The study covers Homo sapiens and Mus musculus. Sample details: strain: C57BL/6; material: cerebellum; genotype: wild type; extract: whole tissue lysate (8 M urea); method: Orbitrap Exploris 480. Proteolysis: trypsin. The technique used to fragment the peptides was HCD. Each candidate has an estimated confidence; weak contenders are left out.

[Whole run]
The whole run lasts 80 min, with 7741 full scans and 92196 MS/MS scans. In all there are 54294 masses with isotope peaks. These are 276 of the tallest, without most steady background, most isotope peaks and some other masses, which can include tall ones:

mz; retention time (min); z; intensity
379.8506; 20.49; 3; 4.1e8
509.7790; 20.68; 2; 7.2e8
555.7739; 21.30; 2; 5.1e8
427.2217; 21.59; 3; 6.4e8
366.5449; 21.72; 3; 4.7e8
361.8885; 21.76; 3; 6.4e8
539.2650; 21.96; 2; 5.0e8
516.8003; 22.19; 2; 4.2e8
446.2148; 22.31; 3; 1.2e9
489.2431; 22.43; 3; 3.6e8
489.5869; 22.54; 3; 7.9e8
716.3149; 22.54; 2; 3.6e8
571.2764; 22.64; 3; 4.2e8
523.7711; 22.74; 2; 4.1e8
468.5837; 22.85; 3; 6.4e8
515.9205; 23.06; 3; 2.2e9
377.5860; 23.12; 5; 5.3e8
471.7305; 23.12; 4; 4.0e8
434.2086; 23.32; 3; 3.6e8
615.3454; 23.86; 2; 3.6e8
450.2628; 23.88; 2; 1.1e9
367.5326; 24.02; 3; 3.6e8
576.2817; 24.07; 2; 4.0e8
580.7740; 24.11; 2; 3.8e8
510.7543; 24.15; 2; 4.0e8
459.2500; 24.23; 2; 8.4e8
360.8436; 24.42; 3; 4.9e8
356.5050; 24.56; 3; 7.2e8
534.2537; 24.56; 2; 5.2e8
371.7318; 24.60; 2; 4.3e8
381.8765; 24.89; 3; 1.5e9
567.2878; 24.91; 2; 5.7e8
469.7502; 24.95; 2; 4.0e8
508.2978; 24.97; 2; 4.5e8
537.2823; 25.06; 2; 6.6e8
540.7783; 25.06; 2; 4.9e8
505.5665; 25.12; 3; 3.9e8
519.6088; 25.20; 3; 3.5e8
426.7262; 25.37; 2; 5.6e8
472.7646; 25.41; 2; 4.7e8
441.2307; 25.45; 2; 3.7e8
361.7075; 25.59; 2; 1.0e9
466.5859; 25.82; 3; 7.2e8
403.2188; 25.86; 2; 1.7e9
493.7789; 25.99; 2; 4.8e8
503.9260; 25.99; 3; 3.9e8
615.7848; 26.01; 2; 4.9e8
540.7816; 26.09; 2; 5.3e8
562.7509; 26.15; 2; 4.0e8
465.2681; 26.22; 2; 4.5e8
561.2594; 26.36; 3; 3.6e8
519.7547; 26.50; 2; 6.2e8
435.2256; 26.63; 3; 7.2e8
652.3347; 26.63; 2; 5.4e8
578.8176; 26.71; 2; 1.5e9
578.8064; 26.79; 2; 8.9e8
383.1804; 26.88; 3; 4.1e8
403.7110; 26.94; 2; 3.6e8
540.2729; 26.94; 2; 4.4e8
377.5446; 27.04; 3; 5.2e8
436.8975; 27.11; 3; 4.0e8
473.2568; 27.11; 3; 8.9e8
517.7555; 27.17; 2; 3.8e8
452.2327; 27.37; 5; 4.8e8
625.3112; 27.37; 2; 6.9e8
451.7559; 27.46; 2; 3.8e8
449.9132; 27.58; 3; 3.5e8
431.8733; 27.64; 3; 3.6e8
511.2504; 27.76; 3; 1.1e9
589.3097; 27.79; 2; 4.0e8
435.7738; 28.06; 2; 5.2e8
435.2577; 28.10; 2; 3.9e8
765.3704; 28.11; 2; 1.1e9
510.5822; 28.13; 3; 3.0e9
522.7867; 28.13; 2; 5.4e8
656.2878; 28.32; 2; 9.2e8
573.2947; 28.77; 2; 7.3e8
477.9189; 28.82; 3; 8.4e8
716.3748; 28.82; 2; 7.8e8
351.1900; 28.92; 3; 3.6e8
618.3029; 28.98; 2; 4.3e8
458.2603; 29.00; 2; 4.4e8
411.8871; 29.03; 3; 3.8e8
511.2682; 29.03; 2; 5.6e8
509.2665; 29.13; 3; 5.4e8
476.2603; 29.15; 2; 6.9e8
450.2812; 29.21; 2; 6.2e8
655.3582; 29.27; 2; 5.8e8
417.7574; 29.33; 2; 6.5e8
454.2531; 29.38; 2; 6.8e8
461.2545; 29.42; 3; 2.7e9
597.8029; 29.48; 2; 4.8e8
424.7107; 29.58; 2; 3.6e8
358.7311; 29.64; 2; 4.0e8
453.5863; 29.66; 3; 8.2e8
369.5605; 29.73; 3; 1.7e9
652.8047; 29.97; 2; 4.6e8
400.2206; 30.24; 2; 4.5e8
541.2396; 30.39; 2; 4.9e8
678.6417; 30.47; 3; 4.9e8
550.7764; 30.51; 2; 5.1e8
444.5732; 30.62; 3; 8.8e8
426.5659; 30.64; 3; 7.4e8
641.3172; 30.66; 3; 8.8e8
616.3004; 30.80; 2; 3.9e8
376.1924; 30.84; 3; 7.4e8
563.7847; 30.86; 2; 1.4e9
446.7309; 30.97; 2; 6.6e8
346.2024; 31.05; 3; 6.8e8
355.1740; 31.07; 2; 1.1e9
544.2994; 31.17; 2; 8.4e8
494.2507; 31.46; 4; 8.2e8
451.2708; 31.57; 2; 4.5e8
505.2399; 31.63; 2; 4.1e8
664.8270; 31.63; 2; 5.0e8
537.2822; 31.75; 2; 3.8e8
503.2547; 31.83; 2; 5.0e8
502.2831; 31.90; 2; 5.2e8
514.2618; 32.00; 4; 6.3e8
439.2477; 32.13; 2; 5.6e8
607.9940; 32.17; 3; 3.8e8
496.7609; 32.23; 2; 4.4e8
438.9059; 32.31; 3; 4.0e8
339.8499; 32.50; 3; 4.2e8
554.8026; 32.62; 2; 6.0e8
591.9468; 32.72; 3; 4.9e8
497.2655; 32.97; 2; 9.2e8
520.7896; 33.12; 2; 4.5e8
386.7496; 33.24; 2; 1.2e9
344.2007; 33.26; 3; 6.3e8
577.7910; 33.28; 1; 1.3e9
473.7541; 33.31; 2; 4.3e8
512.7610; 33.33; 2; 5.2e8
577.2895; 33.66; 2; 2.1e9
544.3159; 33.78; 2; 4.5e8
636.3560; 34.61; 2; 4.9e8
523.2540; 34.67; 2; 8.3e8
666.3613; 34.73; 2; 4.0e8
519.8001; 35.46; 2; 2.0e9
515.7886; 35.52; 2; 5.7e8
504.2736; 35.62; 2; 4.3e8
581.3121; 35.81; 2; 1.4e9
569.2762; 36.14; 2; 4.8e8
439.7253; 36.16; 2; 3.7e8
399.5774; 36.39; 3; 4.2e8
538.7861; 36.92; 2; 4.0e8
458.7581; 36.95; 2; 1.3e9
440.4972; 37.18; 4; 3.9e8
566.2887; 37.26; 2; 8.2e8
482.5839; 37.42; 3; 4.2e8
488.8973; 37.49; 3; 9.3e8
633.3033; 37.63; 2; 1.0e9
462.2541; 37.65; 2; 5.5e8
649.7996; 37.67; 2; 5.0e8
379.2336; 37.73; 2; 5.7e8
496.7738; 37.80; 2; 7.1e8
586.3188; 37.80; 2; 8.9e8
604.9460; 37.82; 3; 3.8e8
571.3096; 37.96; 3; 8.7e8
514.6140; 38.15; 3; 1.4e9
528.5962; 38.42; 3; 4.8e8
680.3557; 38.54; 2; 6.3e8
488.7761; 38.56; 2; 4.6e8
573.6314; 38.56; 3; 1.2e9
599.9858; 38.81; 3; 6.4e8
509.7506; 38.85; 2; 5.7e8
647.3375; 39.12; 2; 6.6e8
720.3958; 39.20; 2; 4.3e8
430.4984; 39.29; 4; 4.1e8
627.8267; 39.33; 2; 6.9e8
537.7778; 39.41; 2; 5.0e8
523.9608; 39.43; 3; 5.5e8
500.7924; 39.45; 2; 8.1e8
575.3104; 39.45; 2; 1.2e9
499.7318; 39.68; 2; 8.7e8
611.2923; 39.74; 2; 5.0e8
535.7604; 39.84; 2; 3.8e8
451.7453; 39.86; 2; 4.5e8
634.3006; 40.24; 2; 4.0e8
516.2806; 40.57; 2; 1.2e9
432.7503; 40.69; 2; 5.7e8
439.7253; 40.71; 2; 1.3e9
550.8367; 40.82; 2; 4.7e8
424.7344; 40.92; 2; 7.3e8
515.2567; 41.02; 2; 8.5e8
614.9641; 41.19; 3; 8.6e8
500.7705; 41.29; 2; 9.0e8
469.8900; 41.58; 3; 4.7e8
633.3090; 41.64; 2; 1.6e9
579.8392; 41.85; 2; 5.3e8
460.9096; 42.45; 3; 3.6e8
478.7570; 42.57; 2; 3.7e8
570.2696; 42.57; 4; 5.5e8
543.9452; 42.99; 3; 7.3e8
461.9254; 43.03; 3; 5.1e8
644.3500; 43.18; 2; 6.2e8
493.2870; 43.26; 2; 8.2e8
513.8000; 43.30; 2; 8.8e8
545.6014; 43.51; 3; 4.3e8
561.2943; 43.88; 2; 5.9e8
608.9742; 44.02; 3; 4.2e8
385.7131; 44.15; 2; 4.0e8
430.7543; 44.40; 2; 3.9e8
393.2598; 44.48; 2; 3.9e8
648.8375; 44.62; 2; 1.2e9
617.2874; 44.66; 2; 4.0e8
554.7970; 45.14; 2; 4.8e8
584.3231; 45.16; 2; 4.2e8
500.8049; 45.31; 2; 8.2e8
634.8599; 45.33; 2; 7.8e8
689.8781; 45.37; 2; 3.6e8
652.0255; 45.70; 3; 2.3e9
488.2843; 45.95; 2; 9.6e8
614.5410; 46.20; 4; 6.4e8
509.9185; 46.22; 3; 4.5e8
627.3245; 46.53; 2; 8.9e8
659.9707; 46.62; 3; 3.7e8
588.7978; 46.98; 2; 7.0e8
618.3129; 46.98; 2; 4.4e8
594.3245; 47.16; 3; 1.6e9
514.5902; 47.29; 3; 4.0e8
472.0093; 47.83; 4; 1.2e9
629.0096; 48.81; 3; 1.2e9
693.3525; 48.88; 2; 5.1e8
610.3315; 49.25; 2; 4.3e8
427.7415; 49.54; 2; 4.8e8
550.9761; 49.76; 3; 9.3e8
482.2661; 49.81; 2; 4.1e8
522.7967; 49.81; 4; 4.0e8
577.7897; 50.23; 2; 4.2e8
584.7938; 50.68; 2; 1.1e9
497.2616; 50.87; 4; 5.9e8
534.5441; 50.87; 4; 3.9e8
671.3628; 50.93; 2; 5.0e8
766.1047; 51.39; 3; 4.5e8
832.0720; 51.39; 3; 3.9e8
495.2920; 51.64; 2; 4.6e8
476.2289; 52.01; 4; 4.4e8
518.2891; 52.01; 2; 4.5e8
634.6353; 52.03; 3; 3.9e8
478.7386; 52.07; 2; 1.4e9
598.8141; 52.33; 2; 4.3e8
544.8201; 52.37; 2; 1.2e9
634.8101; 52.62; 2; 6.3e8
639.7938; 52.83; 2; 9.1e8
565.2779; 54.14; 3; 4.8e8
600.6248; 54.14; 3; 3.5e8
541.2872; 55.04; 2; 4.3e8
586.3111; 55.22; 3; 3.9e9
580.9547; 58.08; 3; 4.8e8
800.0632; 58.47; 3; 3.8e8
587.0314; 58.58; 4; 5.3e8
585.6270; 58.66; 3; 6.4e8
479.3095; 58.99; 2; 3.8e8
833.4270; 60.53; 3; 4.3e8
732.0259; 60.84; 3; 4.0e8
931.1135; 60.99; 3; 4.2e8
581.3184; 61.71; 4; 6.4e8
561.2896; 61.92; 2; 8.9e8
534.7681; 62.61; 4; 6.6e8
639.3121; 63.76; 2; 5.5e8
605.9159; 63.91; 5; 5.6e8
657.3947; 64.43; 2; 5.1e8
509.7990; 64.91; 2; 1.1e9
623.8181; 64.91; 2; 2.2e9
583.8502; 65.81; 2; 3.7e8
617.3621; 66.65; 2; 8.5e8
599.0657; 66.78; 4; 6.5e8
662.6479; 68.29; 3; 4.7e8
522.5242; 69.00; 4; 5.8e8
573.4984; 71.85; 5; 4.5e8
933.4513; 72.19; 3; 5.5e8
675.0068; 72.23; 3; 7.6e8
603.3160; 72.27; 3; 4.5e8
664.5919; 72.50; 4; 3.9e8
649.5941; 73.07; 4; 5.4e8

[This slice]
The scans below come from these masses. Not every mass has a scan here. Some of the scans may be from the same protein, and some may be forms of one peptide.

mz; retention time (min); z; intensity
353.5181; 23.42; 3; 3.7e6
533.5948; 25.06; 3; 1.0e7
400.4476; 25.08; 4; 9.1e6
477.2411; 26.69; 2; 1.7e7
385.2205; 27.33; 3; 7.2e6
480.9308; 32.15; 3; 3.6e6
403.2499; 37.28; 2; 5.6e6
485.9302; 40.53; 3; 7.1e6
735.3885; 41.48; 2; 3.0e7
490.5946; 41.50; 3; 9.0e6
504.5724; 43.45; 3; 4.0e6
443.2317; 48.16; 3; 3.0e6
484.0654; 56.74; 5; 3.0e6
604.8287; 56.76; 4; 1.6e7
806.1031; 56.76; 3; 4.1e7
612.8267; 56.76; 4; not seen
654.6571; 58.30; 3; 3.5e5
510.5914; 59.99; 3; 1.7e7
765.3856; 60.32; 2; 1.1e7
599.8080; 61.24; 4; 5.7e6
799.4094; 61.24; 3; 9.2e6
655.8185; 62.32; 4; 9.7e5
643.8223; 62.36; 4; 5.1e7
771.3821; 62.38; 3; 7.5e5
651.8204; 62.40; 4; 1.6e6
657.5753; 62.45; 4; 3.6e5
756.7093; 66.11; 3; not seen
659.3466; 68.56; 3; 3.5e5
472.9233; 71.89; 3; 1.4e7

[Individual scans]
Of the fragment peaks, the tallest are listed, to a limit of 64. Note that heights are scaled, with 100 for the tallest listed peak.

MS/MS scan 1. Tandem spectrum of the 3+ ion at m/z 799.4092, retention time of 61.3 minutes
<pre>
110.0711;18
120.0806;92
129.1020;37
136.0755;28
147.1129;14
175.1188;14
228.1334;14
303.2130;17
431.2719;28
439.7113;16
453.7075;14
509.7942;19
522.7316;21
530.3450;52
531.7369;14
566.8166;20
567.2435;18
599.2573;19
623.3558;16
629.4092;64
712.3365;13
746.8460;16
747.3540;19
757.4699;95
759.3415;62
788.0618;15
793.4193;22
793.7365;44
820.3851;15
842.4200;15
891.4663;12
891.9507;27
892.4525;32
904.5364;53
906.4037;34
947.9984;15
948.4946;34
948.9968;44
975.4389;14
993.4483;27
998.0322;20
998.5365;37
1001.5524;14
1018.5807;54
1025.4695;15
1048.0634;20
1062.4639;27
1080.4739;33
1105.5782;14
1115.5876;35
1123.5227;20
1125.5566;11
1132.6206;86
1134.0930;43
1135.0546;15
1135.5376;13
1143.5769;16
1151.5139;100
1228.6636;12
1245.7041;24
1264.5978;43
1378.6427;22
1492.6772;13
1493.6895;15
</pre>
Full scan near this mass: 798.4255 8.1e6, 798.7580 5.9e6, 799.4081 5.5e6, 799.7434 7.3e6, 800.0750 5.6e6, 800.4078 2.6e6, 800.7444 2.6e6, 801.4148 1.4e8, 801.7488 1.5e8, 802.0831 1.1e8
Interpretation: ERLMNDFSSALNNFQVVQRK (prob. 99%)
Source protein: Syntaxin-12 (Stx12, Q9ER00)
Interpreted peaks: 120.08 F immonium; 129.10 y1-18; 147.11 y1; 228.13 int LN; 303.21 y2; 431.27 y3; 453.71 b7(2+); 509.79 y8(2+); 530.35 y4; 531.74 b9-18(2+); 566.82 y9(2+); 623.36 y10(2+); 629.41 y5; 746.85 b13(2+); 747.35 b13(2+) 13C; 757.47 y6; 759.34 b6; 793.74 precursor-17(3+); 820.39 b14(2+); 904.54 y7; 906.40 b7; 975.44 b8-18; 993.45 b8; 1001.55 y8-17; 1018.58 y8; 1062.46 b9-18; 1080.47 b9; 1115.59 y9-17; 1123.52 a10; 1125.56 b19(2+); 1132.62 y9; 1134.09 y19(2+); 1151.51 b10; 1228.66 y10-17; 1245.70 y10; 1264.60 b11; 1378.64 b12; 1492.68 b13; 1493.69 b13 13C

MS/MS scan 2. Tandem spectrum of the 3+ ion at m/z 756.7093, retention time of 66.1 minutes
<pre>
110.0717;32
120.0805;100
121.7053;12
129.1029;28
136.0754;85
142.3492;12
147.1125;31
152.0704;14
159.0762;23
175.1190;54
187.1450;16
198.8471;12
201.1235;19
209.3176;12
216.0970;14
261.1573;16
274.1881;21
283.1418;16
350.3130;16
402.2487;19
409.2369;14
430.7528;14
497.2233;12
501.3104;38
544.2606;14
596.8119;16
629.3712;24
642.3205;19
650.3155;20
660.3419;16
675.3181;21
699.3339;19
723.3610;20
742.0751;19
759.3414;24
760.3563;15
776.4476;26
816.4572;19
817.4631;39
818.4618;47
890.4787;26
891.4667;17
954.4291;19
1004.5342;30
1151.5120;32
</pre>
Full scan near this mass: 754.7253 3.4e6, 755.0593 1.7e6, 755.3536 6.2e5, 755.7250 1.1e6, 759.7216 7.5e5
Relative to scan 1, this peptide measures about 128.10 Da lighter. Shared peaks include that scan's b6 and b10. Moved by the same mass: scan 1's y2 to 175.12 (y1 here), y4 to 402.25 (y3 here), y5 to 501.31 (y4 here), y6 to 629.37 (y5 here), y7 to 776.45 (y6 here).
Interpretation: ERLMNDFSSALNNFQVVQR (prob. 99%)
Source protein: Syntaxin-12 (Stx12, Q9ER00)
Interpreted peaks: 120.08 F immonium; 175.12 y1; 402.25 y3; 497.22 b8(2+); 501.31 y4; 629.37 y5; 759.34 b6; 776.45 y6; 890.48 y7; 1004.53 y8; 1151.51 b10

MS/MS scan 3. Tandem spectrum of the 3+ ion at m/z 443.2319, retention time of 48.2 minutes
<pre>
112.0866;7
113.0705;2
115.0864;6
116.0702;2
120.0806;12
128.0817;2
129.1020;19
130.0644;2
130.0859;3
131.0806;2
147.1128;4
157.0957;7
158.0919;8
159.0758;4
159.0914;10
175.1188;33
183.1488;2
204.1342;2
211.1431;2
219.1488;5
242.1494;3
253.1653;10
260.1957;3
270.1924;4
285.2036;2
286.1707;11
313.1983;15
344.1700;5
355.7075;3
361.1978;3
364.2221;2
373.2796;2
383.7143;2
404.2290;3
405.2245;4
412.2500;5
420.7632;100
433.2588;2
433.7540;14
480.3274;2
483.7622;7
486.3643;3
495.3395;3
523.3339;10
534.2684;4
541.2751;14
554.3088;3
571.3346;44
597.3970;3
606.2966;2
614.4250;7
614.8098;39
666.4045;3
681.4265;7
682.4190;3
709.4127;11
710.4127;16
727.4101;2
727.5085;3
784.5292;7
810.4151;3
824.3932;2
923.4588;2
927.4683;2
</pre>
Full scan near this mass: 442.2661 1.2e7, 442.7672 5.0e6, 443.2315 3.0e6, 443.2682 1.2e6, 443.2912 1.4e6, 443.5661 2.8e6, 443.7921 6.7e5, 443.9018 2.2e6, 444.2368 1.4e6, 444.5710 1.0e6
Interpretation: VFDRYLEVMR (prob. 99%)
Source protein: Serine/threonine-protein phosphatase 2A activator (Ptpa, P58389)
Interpreted peaks: 112.09 R-17 immonium; 120.08 F immonium; 158.09 y1-17; 175.12 y1; 219.15 a2; 405.22 y3; 483.76 y7(2+); 534.27 y4; 541.28 y8(2+); 606.30 y9-17(2+); 614.81 y9(2+); 810.42 y6; 923.46 b7

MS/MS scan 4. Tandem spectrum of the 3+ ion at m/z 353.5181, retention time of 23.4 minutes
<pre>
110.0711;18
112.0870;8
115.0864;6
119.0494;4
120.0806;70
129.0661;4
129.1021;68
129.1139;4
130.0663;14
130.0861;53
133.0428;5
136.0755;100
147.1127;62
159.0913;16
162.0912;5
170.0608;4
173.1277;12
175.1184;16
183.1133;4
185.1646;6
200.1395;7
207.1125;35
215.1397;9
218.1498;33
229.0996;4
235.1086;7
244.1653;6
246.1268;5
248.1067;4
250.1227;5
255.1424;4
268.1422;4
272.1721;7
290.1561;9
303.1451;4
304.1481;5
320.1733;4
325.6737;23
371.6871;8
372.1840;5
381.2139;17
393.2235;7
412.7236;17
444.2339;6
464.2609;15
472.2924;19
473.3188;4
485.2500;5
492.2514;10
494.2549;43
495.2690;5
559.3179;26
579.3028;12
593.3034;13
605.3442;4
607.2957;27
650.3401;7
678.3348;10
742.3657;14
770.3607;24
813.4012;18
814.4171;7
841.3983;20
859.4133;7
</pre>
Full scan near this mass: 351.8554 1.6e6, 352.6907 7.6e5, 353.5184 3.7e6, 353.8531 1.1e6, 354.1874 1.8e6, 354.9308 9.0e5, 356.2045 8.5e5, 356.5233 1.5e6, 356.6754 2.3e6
Interpretation: AYRTWYAK (prob. 99%)
Source protein: Serine/threonine-protein phosphatase 2A activator (Ptpa, P58389)
Interpreted peaks: 112.09 R-17 immonium; 129.10 y1-18; 129.11 R immonium; 130.09 y1-17; 136.08 Y immonium; 147.11 y1; 159.09 W immonium; 200.14 y2-18; 207.11 a2; 218.15 y2; 235.11 b2; 320.17 int YR; 381.21 y3; 412.72 y6(2+); 444.23 int RTW; 464.26 a4; 485.25 y7-18(2+); 492.25 b4; 494.25 y7(2+); 607.30 int YRTW; 650.34 a5; 678.33 b5; 813.40 a6; 841.40 b6

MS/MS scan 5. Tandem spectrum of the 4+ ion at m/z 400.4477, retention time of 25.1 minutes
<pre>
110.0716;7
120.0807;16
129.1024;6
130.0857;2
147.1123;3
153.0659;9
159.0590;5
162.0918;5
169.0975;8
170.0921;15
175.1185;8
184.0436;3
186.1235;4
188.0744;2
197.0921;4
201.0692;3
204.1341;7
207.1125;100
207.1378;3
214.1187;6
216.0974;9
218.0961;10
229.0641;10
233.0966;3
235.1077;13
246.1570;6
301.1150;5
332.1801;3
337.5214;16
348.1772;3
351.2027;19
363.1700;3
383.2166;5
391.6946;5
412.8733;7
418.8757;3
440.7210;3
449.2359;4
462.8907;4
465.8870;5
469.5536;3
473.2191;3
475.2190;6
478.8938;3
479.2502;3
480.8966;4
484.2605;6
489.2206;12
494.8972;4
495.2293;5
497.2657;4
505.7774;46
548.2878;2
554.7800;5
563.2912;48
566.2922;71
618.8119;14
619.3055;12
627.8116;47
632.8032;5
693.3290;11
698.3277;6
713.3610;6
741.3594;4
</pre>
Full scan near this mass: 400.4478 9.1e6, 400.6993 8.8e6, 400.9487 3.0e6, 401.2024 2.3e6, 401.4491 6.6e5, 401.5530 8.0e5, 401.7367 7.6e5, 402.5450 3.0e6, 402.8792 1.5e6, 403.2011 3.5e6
Interpretation: VNMEDLREQTHAR (prob. 99%)
Source protein: Septin-6 (Septin6, Q9R1T4)
Interpreted peaks: 110.07 H immonium; 162.09 y4(3+); 175.12 y1; 186.12 a2; 197.09 b2-17; 214.12 b2; 246.16 y2; 337.52 y8(3+); 383.22 y3; 418.88 y10(3+); 440.72 y7-17(2+); 449.24 y7(2+); 484.26 y4; 497.27 y8-17(2+); 505.78 y8(2+); 554.78 y9-17(2+); 563.29 y9(2+); 618.81 y10-18(2+); 619.31 y10-17(2+); 627.81 y10(2+); 693.33 y11(2+); 741.36 y6

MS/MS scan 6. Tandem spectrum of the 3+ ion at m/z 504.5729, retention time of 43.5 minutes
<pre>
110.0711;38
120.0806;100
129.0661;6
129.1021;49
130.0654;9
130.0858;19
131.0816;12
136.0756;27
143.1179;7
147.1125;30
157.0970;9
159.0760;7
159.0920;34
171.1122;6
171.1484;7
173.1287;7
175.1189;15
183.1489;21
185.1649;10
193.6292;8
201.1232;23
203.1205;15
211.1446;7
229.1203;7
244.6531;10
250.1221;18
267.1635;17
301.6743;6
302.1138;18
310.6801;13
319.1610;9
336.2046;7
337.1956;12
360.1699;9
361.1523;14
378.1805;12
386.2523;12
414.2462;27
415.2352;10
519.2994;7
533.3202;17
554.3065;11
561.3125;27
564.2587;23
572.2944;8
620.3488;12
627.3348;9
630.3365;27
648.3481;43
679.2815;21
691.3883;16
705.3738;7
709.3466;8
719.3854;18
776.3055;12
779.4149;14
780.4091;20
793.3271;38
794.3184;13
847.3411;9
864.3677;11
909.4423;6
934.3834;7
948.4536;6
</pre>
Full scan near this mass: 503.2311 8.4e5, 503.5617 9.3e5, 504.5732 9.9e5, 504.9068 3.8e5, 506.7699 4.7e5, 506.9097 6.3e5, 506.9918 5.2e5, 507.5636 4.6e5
Interpretation: SRGLFSANDWQCK (prob. 99%)
Source protein: Zinc finger Ran-binding domain-containing protein 2 (Zranb2, Q9R020)
Interpreted peaks: 120.08 F immonium; 129.10 y1-18; 130.09 y1-17; 131.08 int SA-28; 143.12 int GL-28; 147.11 y1; 159.08 int SA; 159.09 W immonium; 171.11 int GL; 250.12 y2; 302.11 int DW; 360.17 y3-18; 361.15 y3-17; 378.18 y3; 386.25 a4; 414.25 b4; 533.32 a5; 561.31 b5; 564.26 y4; 620.35 a6; 630.34 b6-18; 648.35 b6; 679.28 y5; 691.39 a7; 719.39 b7; 776.31 y6-17; 793.33 y6; 847.34 y7-17; 864.37 y7; 934.38 y8-17; 948.45 b9

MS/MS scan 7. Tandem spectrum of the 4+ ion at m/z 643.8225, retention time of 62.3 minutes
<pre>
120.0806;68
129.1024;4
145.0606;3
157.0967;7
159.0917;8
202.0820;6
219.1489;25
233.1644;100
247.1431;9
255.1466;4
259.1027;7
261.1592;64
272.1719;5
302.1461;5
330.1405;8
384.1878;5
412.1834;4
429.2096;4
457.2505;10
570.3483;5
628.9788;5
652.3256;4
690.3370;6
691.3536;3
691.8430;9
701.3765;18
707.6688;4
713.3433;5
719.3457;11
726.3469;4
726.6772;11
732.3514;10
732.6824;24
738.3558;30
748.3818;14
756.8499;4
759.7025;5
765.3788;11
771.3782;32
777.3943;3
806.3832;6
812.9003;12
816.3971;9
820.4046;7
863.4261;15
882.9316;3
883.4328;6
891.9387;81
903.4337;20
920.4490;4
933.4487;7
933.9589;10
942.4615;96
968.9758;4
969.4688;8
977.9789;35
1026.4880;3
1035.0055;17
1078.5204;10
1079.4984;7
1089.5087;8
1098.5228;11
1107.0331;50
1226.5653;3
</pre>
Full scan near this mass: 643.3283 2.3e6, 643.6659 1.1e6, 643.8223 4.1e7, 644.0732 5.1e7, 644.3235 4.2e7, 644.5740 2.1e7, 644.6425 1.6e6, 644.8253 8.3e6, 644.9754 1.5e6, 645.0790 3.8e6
Interpretation: IFVGSNATGTELRHWSDMLANPR (prob. 99%)
Source protein: Synaptotagmin-2 (Syt2, P46097)
Interpreted peaks: 120.08 F immonium; 129.10 int VG-28; 145.06 int GS; 157.10 int VG; 159.09 W immonium; 202.08 int SN; 219.15 int FV-28; 233.16 a2; 247.14 int FV; 255.15 y2-17; 259.10 int GSN; 261.16 b2; 272.17 y2; 330.14 int GSNA; 457.25 y4; 652.33 y17(3+); 690.34 y18(3+); 691.84 y11(2+); 701.38 y6; 719.35 y19(3+); 738.36 y20(3+); 748.38 y12(2+); 771.38 y21(3+); 812.90 y13(2+); 816.40 y7; 820.40 y22(3+); 863.43 y14(2+); 882.93 y15-18(2+); 883.43 y15-17(2+); 891.94 y15(2+); 903.43 y8; 933.45 y16-18(2+); 933.96 y16-17(2+); 942.46 y16(2+); 968.98 y17-18(2+); 969.47 y17-17(2+); 977.98 y17(2+); 1026.49 y18-17(2+); 1035.01 y18(2+); 1078.52 y19(2+); 1089.51 y9; 1098.52 y20-17(2+); 1107.03 y20(2+); 1226.57 y10

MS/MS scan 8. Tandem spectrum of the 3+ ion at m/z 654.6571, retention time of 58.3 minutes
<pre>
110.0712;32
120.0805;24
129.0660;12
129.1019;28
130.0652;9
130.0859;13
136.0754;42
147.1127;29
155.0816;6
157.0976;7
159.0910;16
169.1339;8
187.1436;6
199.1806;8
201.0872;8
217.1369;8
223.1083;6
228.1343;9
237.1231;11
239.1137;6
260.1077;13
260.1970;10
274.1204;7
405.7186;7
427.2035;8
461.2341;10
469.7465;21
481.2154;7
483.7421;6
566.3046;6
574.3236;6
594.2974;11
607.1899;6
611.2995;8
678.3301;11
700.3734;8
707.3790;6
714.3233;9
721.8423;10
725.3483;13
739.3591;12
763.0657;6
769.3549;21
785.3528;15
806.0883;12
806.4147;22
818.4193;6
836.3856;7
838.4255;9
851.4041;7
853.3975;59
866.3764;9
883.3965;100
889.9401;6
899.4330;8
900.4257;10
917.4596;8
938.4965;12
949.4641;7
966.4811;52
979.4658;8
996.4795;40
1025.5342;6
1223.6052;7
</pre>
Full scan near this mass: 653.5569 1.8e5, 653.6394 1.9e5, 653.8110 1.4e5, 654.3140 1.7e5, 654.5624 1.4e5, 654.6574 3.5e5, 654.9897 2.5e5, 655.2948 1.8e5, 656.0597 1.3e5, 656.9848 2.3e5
Interpretation: GAMITHQNIINDCSGFIK (prob. 99%)
Source protein: Long-chain-fatty-acid--CoA ligase 1 (Acsl1, P41216)
Interpreted peaks: 110.07 H immonium; 120.08 F immonium; 129.07 b2; 129.10 y1-18; 130.09 y1-17; 147.11 y1; 228.13 int NI; 239.11 int TH; 260.11 b3; 260.20 y2; 427.20 b8(2+); 481.22 int THQN; 483.74 b9(2+); 611.30 b6; 739.36 b7; 769.35 y7; 853.40 b8; 866.38 y8-17; 883.40 y8; 899.43 b17-18(2+); 917.46 y16(2+); 949.46 b9-17; 966.48 b9; 979.47 y9-17; 996.48 y9; 1223.61 y11

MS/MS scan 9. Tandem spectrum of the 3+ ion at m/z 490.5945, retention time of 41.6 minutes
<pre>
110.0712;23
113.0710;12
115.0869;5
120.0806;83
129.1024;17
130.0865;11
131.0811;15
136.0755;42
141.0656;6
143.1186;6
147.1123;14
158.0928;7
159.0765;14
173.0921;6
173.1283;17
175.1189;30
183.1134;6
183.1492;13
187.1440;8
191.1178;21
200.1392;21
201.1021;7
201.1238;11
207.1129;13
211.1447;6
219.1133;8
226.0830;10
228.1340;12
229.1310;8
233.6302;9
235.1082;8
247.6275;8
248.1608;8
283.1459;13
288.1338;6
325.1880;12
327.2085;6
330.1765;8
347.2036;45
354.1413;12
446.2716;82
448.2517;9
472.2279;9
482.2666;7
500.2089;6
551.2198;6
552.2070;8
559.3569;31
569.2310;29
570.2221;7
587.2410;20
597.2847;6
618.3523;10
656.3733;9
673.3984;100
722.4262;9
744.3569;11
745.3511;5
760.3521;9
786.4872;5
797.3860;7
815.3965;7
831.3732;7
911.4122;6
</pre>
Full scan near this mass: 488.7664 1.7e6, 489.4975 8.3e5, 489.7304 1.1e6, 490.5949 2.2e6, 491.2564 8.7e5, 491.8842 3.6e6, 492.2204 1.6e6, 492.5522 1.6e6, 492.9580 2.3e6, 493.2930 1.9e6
Interpretation: ENQQSPINIVTAR (prob. 99%)
Source protein: Carbonic anhydrase 4 (Ca4, Q64444)
Interpreted peaks: 158.09 y1-17; 173.09 int TA; 173.13 int VT-28; 175.12 y1; 183.11 int VT-18; 183.15 int PI-28; 200.14 int IN-28; 201.12 int VT; 211.14 int PI; 226.08 b2-18; 228.13 int IN; 229.13 y2-17; 325.19 int PIN; 330.18 y3-17; 347.20 y3; 354.14 b3-18; 446.27 y4; 500.21 b4; 559.36 y5; 569.23 b5-18; 587.24 b5; 656.37 y6-17; 673.40 y6; 786.49 y7; 797.39 b7

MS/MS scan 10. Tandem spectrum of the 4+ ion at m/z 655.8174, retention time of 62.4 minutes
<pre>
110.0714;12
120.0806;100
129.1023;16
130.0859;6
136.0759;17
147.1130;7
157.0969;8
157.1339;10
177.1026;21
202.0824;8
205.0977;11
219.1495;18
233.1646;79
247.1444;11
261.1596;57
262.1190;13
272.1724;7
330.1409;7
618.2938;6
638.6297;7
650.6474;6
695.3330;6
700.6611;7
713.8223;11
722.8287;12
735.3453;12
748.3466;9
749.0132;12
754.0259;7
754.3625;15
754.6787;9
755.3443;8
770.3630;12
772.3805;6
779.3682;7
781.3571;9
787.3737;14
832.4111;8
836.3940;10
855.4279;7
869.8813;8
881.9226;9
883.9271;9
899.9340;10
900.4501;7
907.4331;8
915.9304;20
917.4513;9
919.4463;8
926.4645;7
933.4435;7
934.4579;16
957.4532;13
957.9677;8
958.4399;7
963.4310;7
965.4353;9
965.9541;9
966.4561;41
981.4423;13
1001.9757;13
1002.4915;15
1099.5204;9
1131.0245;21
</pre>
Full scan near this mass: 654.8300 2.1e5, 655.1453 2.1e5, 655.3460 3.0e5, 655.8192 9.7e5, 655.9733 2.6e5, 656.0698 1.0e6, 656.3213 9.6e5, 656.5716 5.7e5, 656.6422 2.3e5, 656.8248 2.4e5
Against scan 7, the neutral mass is about 47.98 Da heavier. Shared peaks include scan 7's b2 and y2. Moved by the same mass, divided by the ion's charge: scan 7's y12(2+) to 772.38, y15(2+) to 915.93, y16(2+) to 966.46, y17(2+) to 1001.98, y19(3+) to 735.35.
Interpretation: IFVGSNATGTELRHW[+31.9898]SDM[+15.9949]LANPR (prob. 80%)
Source protein: Synaptotagmin-2 (Syt2, P46097), if the peptide is right
Interpreted peaks: 110.07 H immonium; 120.08 F immonium; 129.10 int VG-28; 157.10 int VG; 202.08 int SN; 219.15 int FV-28; 233.16 a2; 247.14 int FV; 261.16 b2; 272.17 y2; 330.14 int GSNA; 735.35 y19(3+); 754.36 y20(3+); 772.38 y12(2+); 787.37 y21(3+); 832.41 y7; 836.39 y22(3+); 855.43 y8-64; 907.43 y15-17(2+); 915.93 y15(2+); 919.45 y8; 934.46 y16-64(2+); 957.45 y16-18(2+); 966.46 y16(2+); 1001.98 y17(2+); 1131.02 y20(2+)

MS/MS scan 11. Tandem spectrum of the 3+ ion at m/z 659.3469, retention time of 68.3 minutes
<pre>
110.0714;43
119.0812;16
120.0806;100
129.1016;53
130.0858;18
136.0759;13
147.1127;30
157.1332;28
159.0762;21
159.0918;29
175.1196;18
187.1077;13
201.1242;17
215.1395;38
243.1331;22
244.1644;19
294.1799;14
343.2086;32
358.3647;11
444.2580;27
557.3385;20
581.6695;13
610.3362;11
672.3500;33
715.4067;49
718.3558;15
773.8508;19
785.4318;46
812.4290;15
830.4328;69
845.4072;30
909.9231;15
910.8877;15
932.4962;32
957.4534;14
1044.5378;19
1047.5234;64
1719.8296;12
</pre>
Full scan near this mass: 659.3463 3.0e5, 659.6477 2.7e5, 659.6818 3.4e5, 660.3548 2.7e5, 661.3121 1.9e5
Interpretation: ERILC[+57.0215]LFDVDGTLTPAR (prob. 99%)
Source protein: Phosphomannomutase 1 (Pmm1, O35621)
Interpreted peaks: 120.08 F immonium; 159.08 int GT; 175.12 y1; 215.14 int TL; 343.21 y3; 444.26 y4; 557.34 y5; 672.35 b5; 715.41 y7; 785.43 b6; 812.43 y8-18; 830.43 y8; 932.50 b7; 1044.54 y10; 1047.52 b8

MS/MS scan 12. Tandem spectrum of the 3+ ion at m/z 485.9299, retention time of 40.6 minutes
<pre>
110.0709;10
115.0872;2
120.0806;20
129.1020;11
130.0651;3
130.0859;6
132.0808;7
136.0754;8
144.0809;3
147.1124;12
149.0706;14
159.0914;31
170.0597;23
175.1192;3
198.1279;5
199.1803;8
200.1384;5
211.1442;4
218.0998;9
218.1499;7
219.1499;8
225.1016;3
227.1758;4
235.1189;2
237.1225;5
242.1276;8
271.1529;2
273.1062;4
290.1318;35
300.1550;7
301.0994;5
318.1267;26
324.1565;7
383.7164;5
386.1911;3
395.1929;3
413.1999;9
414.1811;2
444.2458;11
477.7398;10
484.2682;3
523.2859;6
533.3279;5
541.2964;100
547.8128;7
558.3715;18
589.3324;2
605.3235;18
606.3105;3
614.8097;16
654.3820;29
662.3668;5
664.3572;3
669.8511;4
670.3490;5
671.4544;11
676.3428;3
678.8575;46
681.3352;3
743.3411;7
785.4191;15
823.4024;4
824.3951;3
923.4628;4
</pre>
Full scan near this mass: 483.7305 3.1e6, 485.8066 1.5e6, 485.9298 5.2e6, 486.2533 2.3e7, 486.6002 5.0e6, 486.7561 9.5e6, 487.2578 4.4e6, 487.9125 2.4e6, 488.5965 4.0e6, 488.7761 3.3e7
Compared with scan 3, the neutral mass is about 128.09 Da heavier. The peaks in common include scan 3's b7. Moved by the same mass, divided by the ion's charge: scan 3's y3 to 533.33 (y4 here), y4 to 662.37 (y5 here), y7(2+) to 547.81 (y8(2+) here), y8(2+) to 605.32 (y9(2+) here), y9(2+) to 678.86 (y10(2+) here).
Interpretation: VFDRYLEVMRK (prob. 99%)
Source protein: Serine/threonine-protein phosphatase 2A activator (Ptpa, P58389)
Interpreted peaks: 120.08 F immonium; 129.10 y1-18; 130.09 y1-17; 136.08 Y immonium; 147.11 y1; 219.15 a2; 533.33 y4; 547.81 y8(2+); 605.32 y9(2+); 662.37 y5; 669.85 y10-18(2+); 670.35 y10-17(2+); 678.86 y10(2+); 681.34 b5; 923.46 b7
Probably co-isolated: WMIPPEAK [z=2] - 218.15 y2; 318.13 b2; 444.25 y4; 541.30 y5; 654.38 y6; 785.42 y7

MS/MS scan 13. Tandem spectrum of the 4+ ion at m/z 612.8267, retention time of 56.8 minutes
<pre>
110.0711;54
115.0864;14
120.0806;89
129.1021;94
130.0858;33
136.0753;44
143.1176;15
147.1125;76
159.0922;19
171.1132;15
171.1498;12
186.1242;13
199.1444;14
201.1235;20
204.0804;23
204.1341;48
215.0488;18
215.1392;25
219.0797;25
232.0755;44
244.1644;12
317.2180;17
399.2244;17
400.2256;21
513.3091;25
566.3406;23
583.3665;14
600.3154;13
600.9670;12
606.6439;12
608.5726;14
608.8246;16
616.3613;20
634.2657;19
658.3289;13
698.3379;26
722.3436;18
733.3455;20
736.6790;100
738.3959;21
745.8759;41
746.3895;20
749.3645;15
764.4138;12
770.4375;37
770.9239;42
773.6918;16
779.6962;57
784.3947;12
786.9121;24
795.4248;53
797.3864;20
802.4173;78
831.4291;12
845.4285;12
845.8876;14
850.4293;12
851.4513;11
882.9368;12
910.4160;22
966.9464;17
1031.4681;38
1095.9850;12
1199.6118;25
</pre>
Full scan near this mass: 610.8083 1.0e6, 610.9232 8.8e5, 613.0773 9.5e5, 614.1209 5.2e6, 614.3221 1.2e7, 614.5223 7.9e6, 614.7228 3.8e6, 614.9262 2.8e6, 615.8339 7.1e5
Interpretation: RPIAQW[+31.9898]HSLKPEEEVDALLGK (prob. 40%)
Source protein: Synaptotagmin-2 (Syt2, P46097), if the peptide is right
Interpreted peaks: 110.07 H immonium; 129.10 y1-18; 130.09 y1-17; 147.11 y1; 159.09 W immonium; 186.12 y2-18; 204.13 y2; 317.22 y3; 399.22 int VDAL; 566.34 b5; 600.32 y11(2+); 608.57 precursor-17(4+); 608.82 precursor-17(4+) 13C; 616.36 y6; 738.40 b12(2+); 764.41 y14(2+); 1199.61 y11

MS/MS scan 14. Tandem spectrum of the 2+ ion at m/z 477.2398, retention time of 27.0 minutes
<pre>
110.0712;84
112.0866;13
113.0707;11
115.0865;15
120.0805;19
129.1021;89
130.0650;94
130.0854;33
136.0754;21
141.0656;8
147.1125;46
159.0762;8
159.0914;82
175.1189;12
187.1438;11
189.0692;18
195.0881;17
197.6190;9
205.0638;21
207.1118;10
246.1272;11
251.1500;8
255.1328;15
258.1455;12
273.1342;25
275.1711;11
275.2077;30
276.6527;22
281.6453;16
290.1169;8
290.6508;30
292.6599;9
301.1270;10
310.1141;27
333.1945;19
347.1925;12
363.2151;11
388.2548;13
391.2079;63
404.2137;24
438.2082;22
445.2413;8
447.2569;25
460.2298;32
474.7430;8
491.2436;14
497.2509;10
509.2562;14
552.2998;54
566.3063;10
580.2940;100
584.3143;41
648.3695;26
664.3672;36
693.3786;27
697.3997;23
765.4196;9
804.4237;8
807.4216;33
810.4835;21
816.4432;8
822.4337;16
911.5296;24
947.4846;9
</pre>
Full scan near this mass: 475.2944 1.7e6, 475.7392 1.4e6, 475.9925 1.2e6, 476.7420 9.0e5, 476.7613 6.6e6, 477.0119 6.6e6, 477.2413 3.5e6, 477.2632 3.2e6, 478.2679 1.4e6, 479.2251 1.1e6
Interpretation: not identified
Part of the spectrum fits: HRGASAINWTLIHGDKK [z=4] - 147.11 y1; 275.21 y2; 447.26 y4; 509.26 b5; 580.29 b6; 584.31 y5; 693.38 b7; 697.40 y6; 807.42 b8; 810.48 y7; 911.53 y8

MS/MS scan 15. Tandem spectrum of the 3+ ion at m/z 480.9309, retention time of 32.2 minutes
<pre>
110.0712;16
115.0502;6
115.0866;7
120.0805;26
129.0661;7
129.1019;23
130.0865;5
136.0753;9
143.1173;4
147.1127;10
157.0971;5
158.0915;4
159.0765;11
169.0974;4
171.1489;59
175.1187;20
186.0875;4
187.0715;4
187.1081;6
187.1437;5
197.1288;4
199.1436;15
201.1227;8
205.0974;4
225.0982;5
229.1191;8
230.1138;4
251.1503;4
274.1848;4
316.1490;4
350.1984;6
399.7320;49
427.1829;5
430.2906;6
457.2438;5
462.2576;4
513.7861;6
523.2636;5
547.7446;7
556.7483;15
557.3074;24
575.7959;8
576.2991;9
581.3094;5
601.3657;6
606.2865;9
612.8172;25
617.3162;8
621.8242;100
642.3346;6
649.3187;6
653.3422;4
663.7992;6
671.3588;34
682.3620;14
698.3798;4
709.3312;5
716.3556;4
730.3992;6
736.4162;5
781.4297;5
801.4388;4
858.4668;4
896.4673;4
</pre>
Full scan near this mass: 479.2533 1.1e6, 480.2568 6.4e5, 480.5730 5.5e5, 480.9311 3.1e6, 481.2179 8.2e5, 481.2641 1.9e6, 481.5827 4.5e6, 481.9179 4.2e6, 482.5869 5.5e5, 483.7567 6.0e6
Interpretation: VVESLDVGPDRVR (prob. 99%)
Source protein: Collagen alpha-3(VI) chain (Col6a3, E9PWQ3)
Interpreted peaks: 129.10 int VG-28; 157.10 int VG; 158.09 y1-17; 171.15 a2; 175.12 y1; 199.14 b2; 201.12 int SL; 229.12 int VE; 274.18 y2; 316.15 int VES; 350.20 y6(2+); 399.73 y7(2+); 430.29 y3; 457.24 y8(2+); 513.79 y9(2+); 557.31 y10(2+); 575.80 b11-17(2+); 576.30 b11-17(2+) 13C; 612.82 y11-18(2+); 621.82 y11(2+); 671.36 y12(2+); 682.36 y6-17; 781.43 y7-17; 896.47 b9

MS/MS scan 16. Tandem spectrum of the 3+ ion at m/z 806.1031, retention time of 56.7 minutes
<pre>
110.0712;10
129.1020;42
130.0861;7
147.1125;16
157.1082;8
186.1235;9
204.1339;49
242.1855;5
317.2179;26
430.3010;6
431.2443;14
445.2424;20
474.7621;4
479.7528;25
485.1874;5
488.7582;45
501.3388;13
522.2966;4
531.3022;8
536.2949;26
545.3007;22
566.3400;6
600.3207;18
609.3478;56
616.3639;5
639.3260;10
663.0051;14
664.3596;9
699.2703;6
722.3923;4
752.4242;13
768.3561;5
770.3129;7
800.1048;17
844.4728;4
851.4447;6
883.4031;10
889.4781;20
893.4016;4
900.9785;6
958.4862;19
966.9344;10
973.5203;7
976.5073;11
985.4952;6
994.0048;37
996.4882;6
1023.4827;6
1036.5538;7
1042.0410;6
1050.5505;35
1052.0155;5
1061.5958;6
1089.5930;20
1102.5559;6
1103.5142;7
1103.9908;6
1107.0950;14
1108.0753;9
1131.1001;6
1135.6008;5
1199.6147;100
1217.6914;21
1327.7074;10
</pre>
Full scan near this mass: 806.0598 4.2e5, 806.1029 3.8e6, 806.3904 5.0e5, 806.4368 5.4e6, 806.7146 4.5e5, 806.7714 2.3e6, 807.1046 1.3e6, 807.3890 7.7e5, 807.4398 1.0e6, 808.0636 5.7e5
Interpretation: RPIAQWHSLKPEEEVDALLGK (prob. 99%)
Source protein: Synaptotagmin-2 (Syt2, P46097)
Interpreted peaks: 110.07 H immonium; 129.10 y1-18; 130.09 y1-17; 147.11 y1; 186.12 y2-18; 204.13 y2; 242.19 int LK; 317.22 y3; 430.30 y4; 445.24 b7(2+); 479.75 b8-18(2+); 485.19 int PEEE; 488.76 b8(2+); 501.34 y5; 536.29 b9-18(2+); 545.30 b9(2+); 566.34 b5; 609.35 b10(2+); 616.36 y6; 664.36 y12(2+); 722.39 b12(2+); 752.42 b6; 800.10 precursor-18(3+); 844.47 y8; 851.44 b14(2+); 889.48 b7; 900.98 b15(2+); 958.49 b16(2+); 973.52 y9; 976.51 b8; 985.50 b17-17(2+); 994.00 b17(2+); 1042.04 b18-17(2+); 1050.55 b18(2+); 1061.60 a9; 1089.59 b9; 1102.56 y10; 1107.10 b19(2+); 1135.60 b20(2+); 1199.61 y11; 1217.69 b10; 1327.71 y12

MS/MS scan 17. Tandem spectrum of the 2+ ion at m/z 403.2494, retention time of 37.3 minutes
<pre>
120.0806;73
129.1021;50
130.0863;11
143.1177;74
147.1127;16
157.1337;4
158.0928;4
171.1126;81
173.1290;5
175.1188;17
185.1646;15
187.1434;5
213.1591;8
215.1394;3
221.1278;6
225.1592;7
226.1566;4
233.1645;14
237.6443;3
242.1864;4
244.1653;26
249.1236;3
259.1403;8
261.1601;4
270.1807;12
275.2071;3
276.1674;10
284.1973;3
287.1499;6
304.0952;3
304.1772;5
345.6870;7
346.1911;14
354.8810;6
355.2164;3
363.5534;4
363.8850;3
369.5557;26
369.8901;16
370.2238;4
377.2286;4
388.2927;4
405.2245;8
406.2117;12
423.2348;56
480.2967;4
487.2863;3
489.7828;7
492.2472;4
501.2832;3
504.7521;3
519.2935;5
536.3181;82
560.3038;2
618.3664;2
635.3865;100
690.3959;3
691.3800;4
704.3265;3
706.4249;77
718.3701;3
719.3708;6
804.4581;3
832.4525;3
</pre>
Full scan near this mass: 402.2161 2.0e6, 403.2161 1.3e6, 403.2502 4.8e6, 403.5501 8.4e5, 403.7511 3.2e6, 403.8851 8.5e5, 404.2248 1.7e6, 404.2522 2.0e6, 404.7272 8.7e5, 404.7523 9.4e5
Interpretation: VAVLFTR (prob. 99%)
Source protein: Metabotropic glutamate receptor 2 (Grm2, Q14BI2) (or a close relative)
Interpreted peaks: 120.08 F immonium; 143.12 a2; 158.09 y1-17; 171.11 b2; 175.12 y1; 185.16 int VL-28; 213.16 int VL; 221.13 int FT-28; 233.16 int LF-28; 242.19 a3; 249.12 int FT; 259.14 y2-17; 261.16 int LF; 270.18 b3; 276.17 y2; 284.20 int AVL; 405.22 y3-18; 406.21 y3-17; 423.23 y3; 519.29 y4-17; 536.32 y4; 618.37 y5-17; 635.39 y5; 706.42 y6

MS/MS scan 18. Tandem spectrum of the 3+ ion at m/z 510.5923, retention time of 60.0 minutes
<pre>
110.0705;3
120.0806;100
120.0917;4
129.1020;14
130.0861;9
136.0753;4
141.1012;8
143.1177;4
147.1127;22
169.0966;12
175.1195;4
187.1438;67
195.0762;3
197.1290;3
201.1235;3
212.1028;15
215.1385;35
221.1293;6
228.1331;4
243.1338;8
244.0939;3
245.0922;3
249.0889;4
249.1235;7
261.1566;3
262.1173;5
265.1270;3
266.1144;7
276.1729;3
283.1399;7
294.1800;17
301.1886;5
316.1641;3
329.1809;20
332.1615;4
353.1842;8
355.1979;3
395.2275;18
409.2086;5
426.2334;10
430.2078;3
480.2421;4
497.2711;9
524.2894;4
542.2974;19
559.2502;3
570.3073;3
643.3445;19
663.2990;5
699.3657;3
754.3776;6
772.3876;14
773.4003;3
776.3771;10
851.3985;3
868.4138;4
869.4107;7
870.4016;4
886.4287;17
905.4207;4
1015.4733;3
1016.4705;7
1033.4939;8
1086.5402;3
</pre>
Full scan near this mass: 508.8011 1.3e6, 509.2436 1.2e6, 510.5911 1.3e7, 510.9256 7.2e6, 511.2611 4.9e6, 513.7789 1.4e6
Interpretation: TLNPAFNETFTFK (prob. 99%)
Source protein: Synaptotagmin-2 (Syt2, P46097)
Interpreted peaks: 120.08 F immonium; 129.10 y1-18; 130.09 y1-17; 141.10 int PA-28; 147.11 y1; 169.10 int PA; 187.14 a2; 197.13 b2-18; 212.10 int NP; 215.14 b2; 221.13 int TF-28; 228.13 int LN; 244.09 int NE; 249.12 int TF; 262.12 int FN; 283.14 int NPA; 294.18 y2; 301.19 a3; 316.16 int PAF; 329.18 b3; 395.23 y3; 409.21 b4-17; 426.23 b4; 430.21 int NPAF; 480.24 b5-17; 497.27 b5; 524.29 y4-18; 542.30 y4; 559.25 int PAFNE; 643.34 y5; 754.38 y6-18; 772.39 y6; 868.41 y7-18; 869.41 b8-18; 870.40 b8-17; 886.43 y7; 1016.47 y8-17; 1033.49 y8

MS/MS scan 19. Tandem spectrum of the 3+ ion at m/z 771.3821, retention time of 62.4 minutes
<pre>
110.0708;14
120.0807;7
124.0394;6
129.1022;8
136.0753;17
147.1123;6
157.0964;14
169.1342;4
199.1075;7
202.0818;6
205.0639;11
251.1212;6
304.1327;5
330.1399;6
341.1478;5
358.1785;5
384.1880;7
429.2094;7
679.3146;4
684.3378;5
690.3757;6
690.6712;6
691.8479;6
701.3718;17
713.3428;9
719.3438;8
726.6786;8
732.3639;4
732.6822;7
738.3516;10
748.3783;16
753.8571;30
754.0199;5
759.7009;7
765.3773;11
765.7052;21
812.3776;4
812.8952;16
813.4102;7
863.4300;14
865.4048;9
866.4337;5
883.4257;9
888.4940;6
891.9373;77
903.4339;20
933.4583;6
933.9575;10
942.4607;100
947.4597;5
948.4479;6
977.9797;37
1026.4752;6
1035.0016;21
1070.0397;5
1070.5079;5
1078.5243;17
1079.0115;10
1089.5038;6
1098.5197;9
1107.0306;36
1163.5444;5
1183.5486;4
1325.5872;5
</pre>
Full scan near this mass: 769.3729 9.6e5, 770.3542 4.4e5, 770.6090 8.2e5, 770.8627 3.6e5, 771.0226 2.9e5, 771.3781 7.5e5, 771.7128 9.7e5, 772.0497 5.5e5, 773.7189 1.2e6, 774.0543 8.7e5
Against scan 7, the neutral mass is about 260.14 Da lighter. The peaks in common include that scan's y15(2+), y16(2+), y17(2+), y18(2+), y19(2+), y19(3+), y20(2+) and y20(3+).
Interpretation: VGSNATGTELRHWSDMLANPR (prob. 90%)
Source protein: Synaptotagmin-2 (Syt2, P46097)
Interpreted peaks: 110.07 H immonium; 129.10 a2; 157.10 b2; 202.08 int SN; 330.14 int GSNA; 341.15 b4-17; 358.18 b4; 429.21 b5; 684.34 y6-17; 691.85 y11(2+); 701.37 y6; 719.34 y19(3+); 738.35 y20(3+); 748.38 y12(2+); 765.38 precursor-18(3+); 765.71 precursor-17(3+); 812.90 y13(2+); 863.43 y14(2+); 883.43 y15-17(2+); 891.94 y15(2+); 903.43 y8; 933.46 y16-18(2+); 933.96 y16-17(2+); 942.46 y16(2+); 977.98 y17(2+); 1026.48 y18-17(2+); 1035.00 y18(2+); 1078.52 y19(2+); 1089.50 y9; 1098.52 y20-17(2+); 1107.03 y20(2+)

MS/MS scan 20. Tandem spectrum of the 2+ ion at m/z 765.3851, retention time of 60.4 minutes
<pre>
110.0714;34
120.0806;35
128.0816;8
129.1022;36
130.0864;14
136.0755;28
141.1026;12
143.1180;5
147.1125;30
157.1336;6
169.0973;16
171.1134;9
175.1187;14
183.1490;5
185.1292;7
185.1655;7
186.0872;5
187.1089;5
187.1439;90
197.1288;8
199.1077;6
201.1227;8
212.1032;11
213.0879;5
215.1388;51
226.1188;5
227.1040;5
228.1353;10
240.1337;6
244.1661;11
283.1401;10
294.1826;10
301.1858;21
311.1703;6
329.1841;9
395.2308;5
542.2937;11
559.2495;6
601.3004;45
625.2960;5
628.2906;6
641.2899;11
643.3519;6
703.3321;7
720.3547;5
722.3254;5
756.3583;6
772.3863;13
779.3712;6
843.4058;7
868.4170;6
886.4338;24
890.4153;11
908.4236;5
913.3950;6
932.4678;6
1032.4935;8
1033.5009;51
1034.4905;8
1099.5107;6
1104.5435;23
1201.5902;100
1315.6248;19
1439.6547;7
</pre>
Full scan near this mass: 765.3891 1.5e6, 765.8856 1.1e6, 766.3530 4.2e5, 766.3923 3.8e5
Same neutral mass as scan 18, at another charge and at about the same time. The peaks in common include that scan's y1, y2, y3, y4, y5, y6, y7 and y8.
Interpretation: TLNPAFNETFTFK (prob. 99%)
Source protein: Synaptotagmin-2 (Syt2, P46097)
Interpreted peaks: 120.08 F immonium; 129.10 y1-18; 130.09 y1-17; 141.10 int PA-28; 147.11 y1; 169.10 int PA; 187.14 a2; 197.13 b2-18; 212.10 int NP; 215.14 b2; 228.14 int LN; 283.14 int NPA; 294.18 y2; 301.19 a3; 311.17 b3-18; 329.18 b3; 395.23 y3; 542.29 y4; 559.25 int PAFNE; 601.30 y10(2+); 643.35 y5; 772.39 y6; 868.42 y7-18; 886.43 y7; 1033.50 y8; 1104.54 y9; 1201.59 y10; 1315.62 y11

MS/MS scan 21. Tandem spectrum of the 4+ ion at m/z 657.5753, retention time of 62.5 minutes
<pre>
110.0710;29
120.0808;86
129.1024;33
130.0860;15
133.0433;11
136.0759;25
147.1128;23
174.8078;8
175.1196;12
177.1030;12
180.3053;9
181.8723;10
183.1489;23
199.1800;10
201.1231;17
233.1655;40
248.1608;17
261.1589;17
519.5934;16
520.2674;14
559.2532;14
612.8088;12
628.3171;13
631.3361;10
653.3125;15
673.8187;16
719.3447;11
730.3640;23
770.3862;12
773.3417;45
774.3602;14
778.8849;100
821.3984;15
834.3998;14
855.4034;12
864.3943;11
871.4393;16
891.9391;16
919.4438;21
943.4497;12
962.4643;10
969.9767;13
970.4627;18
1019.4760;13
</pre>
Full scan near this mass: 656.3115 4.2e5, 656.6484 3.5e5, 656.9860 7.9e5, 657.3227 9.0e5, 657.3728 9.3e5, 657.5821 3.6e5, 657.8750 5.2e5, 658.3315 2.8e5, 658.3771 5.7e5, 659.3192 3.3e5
Interpretation: VPM[+15.9949]NTVDLGQPIEEWRDLQGGEK (prob. 90%)
Source protein: Synaptotagmin-2 (Syt2, P46097)
Interpreted peaks: 129.10 y1-18; 130.09 y1-17; 147.11 y1; 519.59 y13(3+); 559.25 b5; 631.34 y6; 653.31 precursor-17(4+); 673.82 y11(2+); 730.36 y12(2+); 770.39 y13-17(2+); 773.34 b7; 778.88 y13(2+); 834.40 y14-17(2+); 871.44 y15(2+); 919.44 y16-17(2+); 943.45 b9

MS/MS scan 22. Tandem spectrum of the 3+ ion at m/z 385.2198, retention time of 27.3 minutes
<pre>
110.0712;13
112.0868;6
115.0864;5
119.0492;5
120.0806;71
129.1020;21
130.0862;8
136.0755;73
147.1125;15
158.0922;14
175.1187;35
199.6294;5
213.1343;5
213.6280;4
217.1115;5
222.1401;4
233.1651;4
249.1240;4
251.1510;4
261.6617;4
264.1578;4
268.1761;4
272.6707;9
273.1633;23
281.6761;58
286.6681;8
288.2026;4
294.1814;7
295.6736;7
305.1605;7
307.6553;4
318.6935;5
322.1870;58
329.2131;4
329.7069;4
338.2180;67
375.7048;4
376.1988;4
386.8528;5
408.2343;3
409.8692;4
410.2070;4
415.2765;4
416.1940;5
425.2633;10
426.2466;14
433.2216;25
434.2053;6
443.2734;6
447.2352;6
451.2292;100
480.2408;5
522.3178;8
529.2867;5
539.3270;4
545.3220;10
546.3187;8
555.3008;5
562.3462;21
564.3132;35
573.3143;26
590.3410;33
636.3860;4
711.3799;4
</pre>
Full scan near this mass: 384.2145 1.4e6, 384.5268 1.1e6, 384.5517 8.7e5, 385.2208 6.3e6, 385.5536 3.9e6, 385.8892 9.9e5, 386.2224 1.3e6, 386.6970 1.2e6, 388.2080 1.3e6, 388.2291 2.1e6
Interpretation: KRGTFIEFR (prob. 99%)
Source protein: Phosphomannomutase 1 (Pmm1, O35621) (or a close relative)
Interpreted peaks: 112.09 R-17 immonium; 120.08 F immonium; 158.09 y1-17; 175.12 y1; 213.13 b4-18(2+); 213.63 b4-17(2+); 217.11 y3-18(2+); 222.14 b4(2+); 249.12 int TF; 268.18 b2-17; 286.67 b5-18(2+); 295.67 b5(2+); 305.16 y2-17; 322.19 y2; 415.28 a4; 425.26 b4-18; 426.25 b4-17; 433.22 y3-18; 434.21 y3-17; 443.27 b4; 451.23 y3; 562.35 a5; 564.31 y4; 573.31 b5-17; 590.34 b5; 711.38 y5

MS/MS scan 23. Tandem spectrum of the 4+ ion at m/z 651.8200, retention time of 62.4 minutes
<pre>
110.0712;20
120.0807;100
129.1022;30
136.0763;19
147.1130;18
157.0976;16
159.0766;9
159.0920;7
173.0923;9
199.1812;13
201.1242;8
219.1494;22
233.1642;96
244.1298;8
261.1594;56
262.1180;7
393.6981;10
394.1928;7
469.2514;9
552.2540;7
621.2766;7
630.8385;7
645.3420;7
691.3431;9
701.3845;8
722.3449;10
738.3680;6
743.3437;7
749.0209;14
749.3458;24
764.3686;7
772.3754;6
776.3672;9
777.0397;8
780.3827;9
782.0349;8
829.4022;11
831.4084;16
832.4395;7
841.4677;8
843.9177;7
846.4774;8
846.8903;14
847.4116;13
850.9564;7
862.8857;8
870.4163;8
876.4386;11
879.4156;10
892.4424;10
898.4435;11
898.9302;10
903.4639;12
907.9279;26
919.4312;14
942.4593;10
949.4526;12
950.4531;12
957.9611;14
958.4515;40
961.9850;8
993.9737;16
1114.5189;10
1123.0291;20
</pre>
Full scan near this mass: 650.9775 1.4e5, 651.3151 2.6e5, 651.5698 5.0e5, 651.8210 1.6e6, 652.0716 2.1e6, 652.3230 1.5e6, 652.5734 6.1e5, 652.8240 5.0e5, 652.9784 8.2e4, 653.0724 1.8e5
Interpretation: IFVGSNATGTELRHW[+15.9949]SDM[+15.9949]LANPR (prob. 30%); or IFVGSNATGTELRH[+15.9949]WSDM[+15.9949]LANPR (prob. 10%)
The doubt is over which residue is modified.
Source protein: Synaptotagmin-2 (Syt2, P46097), if the peptide is right
Interpreted peaks (top candidate): 110.07 H immonium; 120.08 F immonium; 129.10 int VG-28; 157.10 int VG; 159.08 int TG; 159.09 W immonium; 173.09 int AT; 233.16 a2; 244.13 int VGS; 261.16 b2; 552.25 y9-18(2+); 621.28 y10-17(2+); 749.02 y20(3+); 764.37 y12(2+); 782.03 y21(3+); 870.42 y14-18(2+); 879.42 y14(2+); 898.93 y15-18(2+); 907.93 y15(2+); 919.43 y8; 949.45 y16-18(2+); 958.45 y16(2+); 993.97 y17(2+); 1114.52 y20-17(2+); 1123.03 y20(2+)

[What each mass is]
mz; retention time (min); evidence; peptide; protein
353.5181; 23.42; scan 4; AYRTWYAK; Ptpa
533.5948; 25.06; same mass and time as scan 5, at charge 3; VNMEDLREQTHAR; Septin6
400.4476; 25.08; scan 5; VNMEDLREQTHAR; Septin6
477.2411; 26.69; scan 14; unknown; -
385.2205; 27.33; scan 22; KRGTFIEFR; Pmm1 (or a close relative)
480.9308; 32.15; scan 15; VVESLDVGPDRVR; Col6a3
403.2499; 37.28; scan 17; VAVLFTR; Grm2 (or a close relative)
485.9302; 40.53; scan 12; VFDRYLEVMRK; Ptpa
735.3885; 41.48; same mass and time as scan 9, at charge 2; ENQQSPINIVTAR; Ca4
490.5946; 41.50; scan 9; ENQQSPINIVTAR; Ca4
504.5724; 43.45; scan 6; SRGLFSANDWQCK; Zranb2
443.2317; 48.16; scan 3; VFDRYLEVMR; Ptpa
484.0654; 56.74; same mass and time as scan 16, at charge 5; RPIAQWHSLKPEEEVDALLGK; Syt2
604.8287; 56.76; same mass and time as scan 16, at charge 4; RPIAQWHSLKPEEEVDALLGK; Syt2
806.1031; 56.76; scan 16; RPIAQWHSLKPEEEVDALLGK; Syt2
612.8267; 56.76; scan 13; RPIAQW[+31.9898]HSLKPEEEVDALLGK (only a guess); Syt2, if the peptide is right
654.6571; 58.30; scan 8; GAMITHQNIINDCSGFIK; Acsl1
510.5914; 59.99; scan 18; TLNPAFNETFTFK; Syt2
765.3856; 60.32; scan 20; TLNPAFNETFTFK; Syt2
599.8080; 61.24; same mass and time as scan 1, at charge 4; ERLMNDFSSALNNFQVVQRK; Stx12
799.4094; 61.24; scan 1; ERLMNDFSSALNNFQVVQRK; Stx12
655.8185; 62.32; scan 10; IFVGSNATGTELRHW[+31.9898]SDM[+15.9949]LANPR (uncertain); Syt2, if the peptide is right
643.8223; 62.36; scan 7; IFVGSNATGTELRHWSDMLANPR; Syt2
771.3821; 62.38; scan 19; VGSNATGTELRHWSDMLANPR; Syt2
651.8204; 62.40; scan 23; IFVGSNATGTELRHW[+15.9949]SDM[+15.9949]LANPR (only a guess); Syt2, if the peptide is right
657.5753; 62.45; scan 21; VPM[+15.9949]NTVDLGQPIEEWRDLQGGEK; Syt2
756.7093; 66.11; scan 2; ERLMNDFSSALNNFQVVQR; Stx12
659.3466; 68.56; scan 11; ERILC[+57.0215]LFDVDGTLTPAR; Pmm1
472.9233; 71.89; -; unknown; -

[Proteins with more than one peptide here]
- Scans 1 and 2: 2 peptides of Syntaxin-12 (Stx12, Q9ER00). These scans cover residues 104-123 of its 274 residues.
- Scans 3, 4 and 12: 3 peptides of Serine/threonine-protein phosphatase 2A activator (Ptpa, P58389). These scans cover residues 104-111 and 184-194 of its 323 residues.
- Scans 7, 16, 18, 19, 20 and 21: 5 peptides of Synaptotagmin-2 (Syt2, P46097). These scans cover residues 202-214, 246-268 and 377-420 of its 422 residues. Scans 10, 13 and 23 may belong here too.
- Scans 11 and 22: 2 peptides of Phosphomannomutase 1 (Pmm1, O35621). These scans cover residues 12-28 and 124-132 of its 262 residues. 1 of the peptides could also come from a close relative.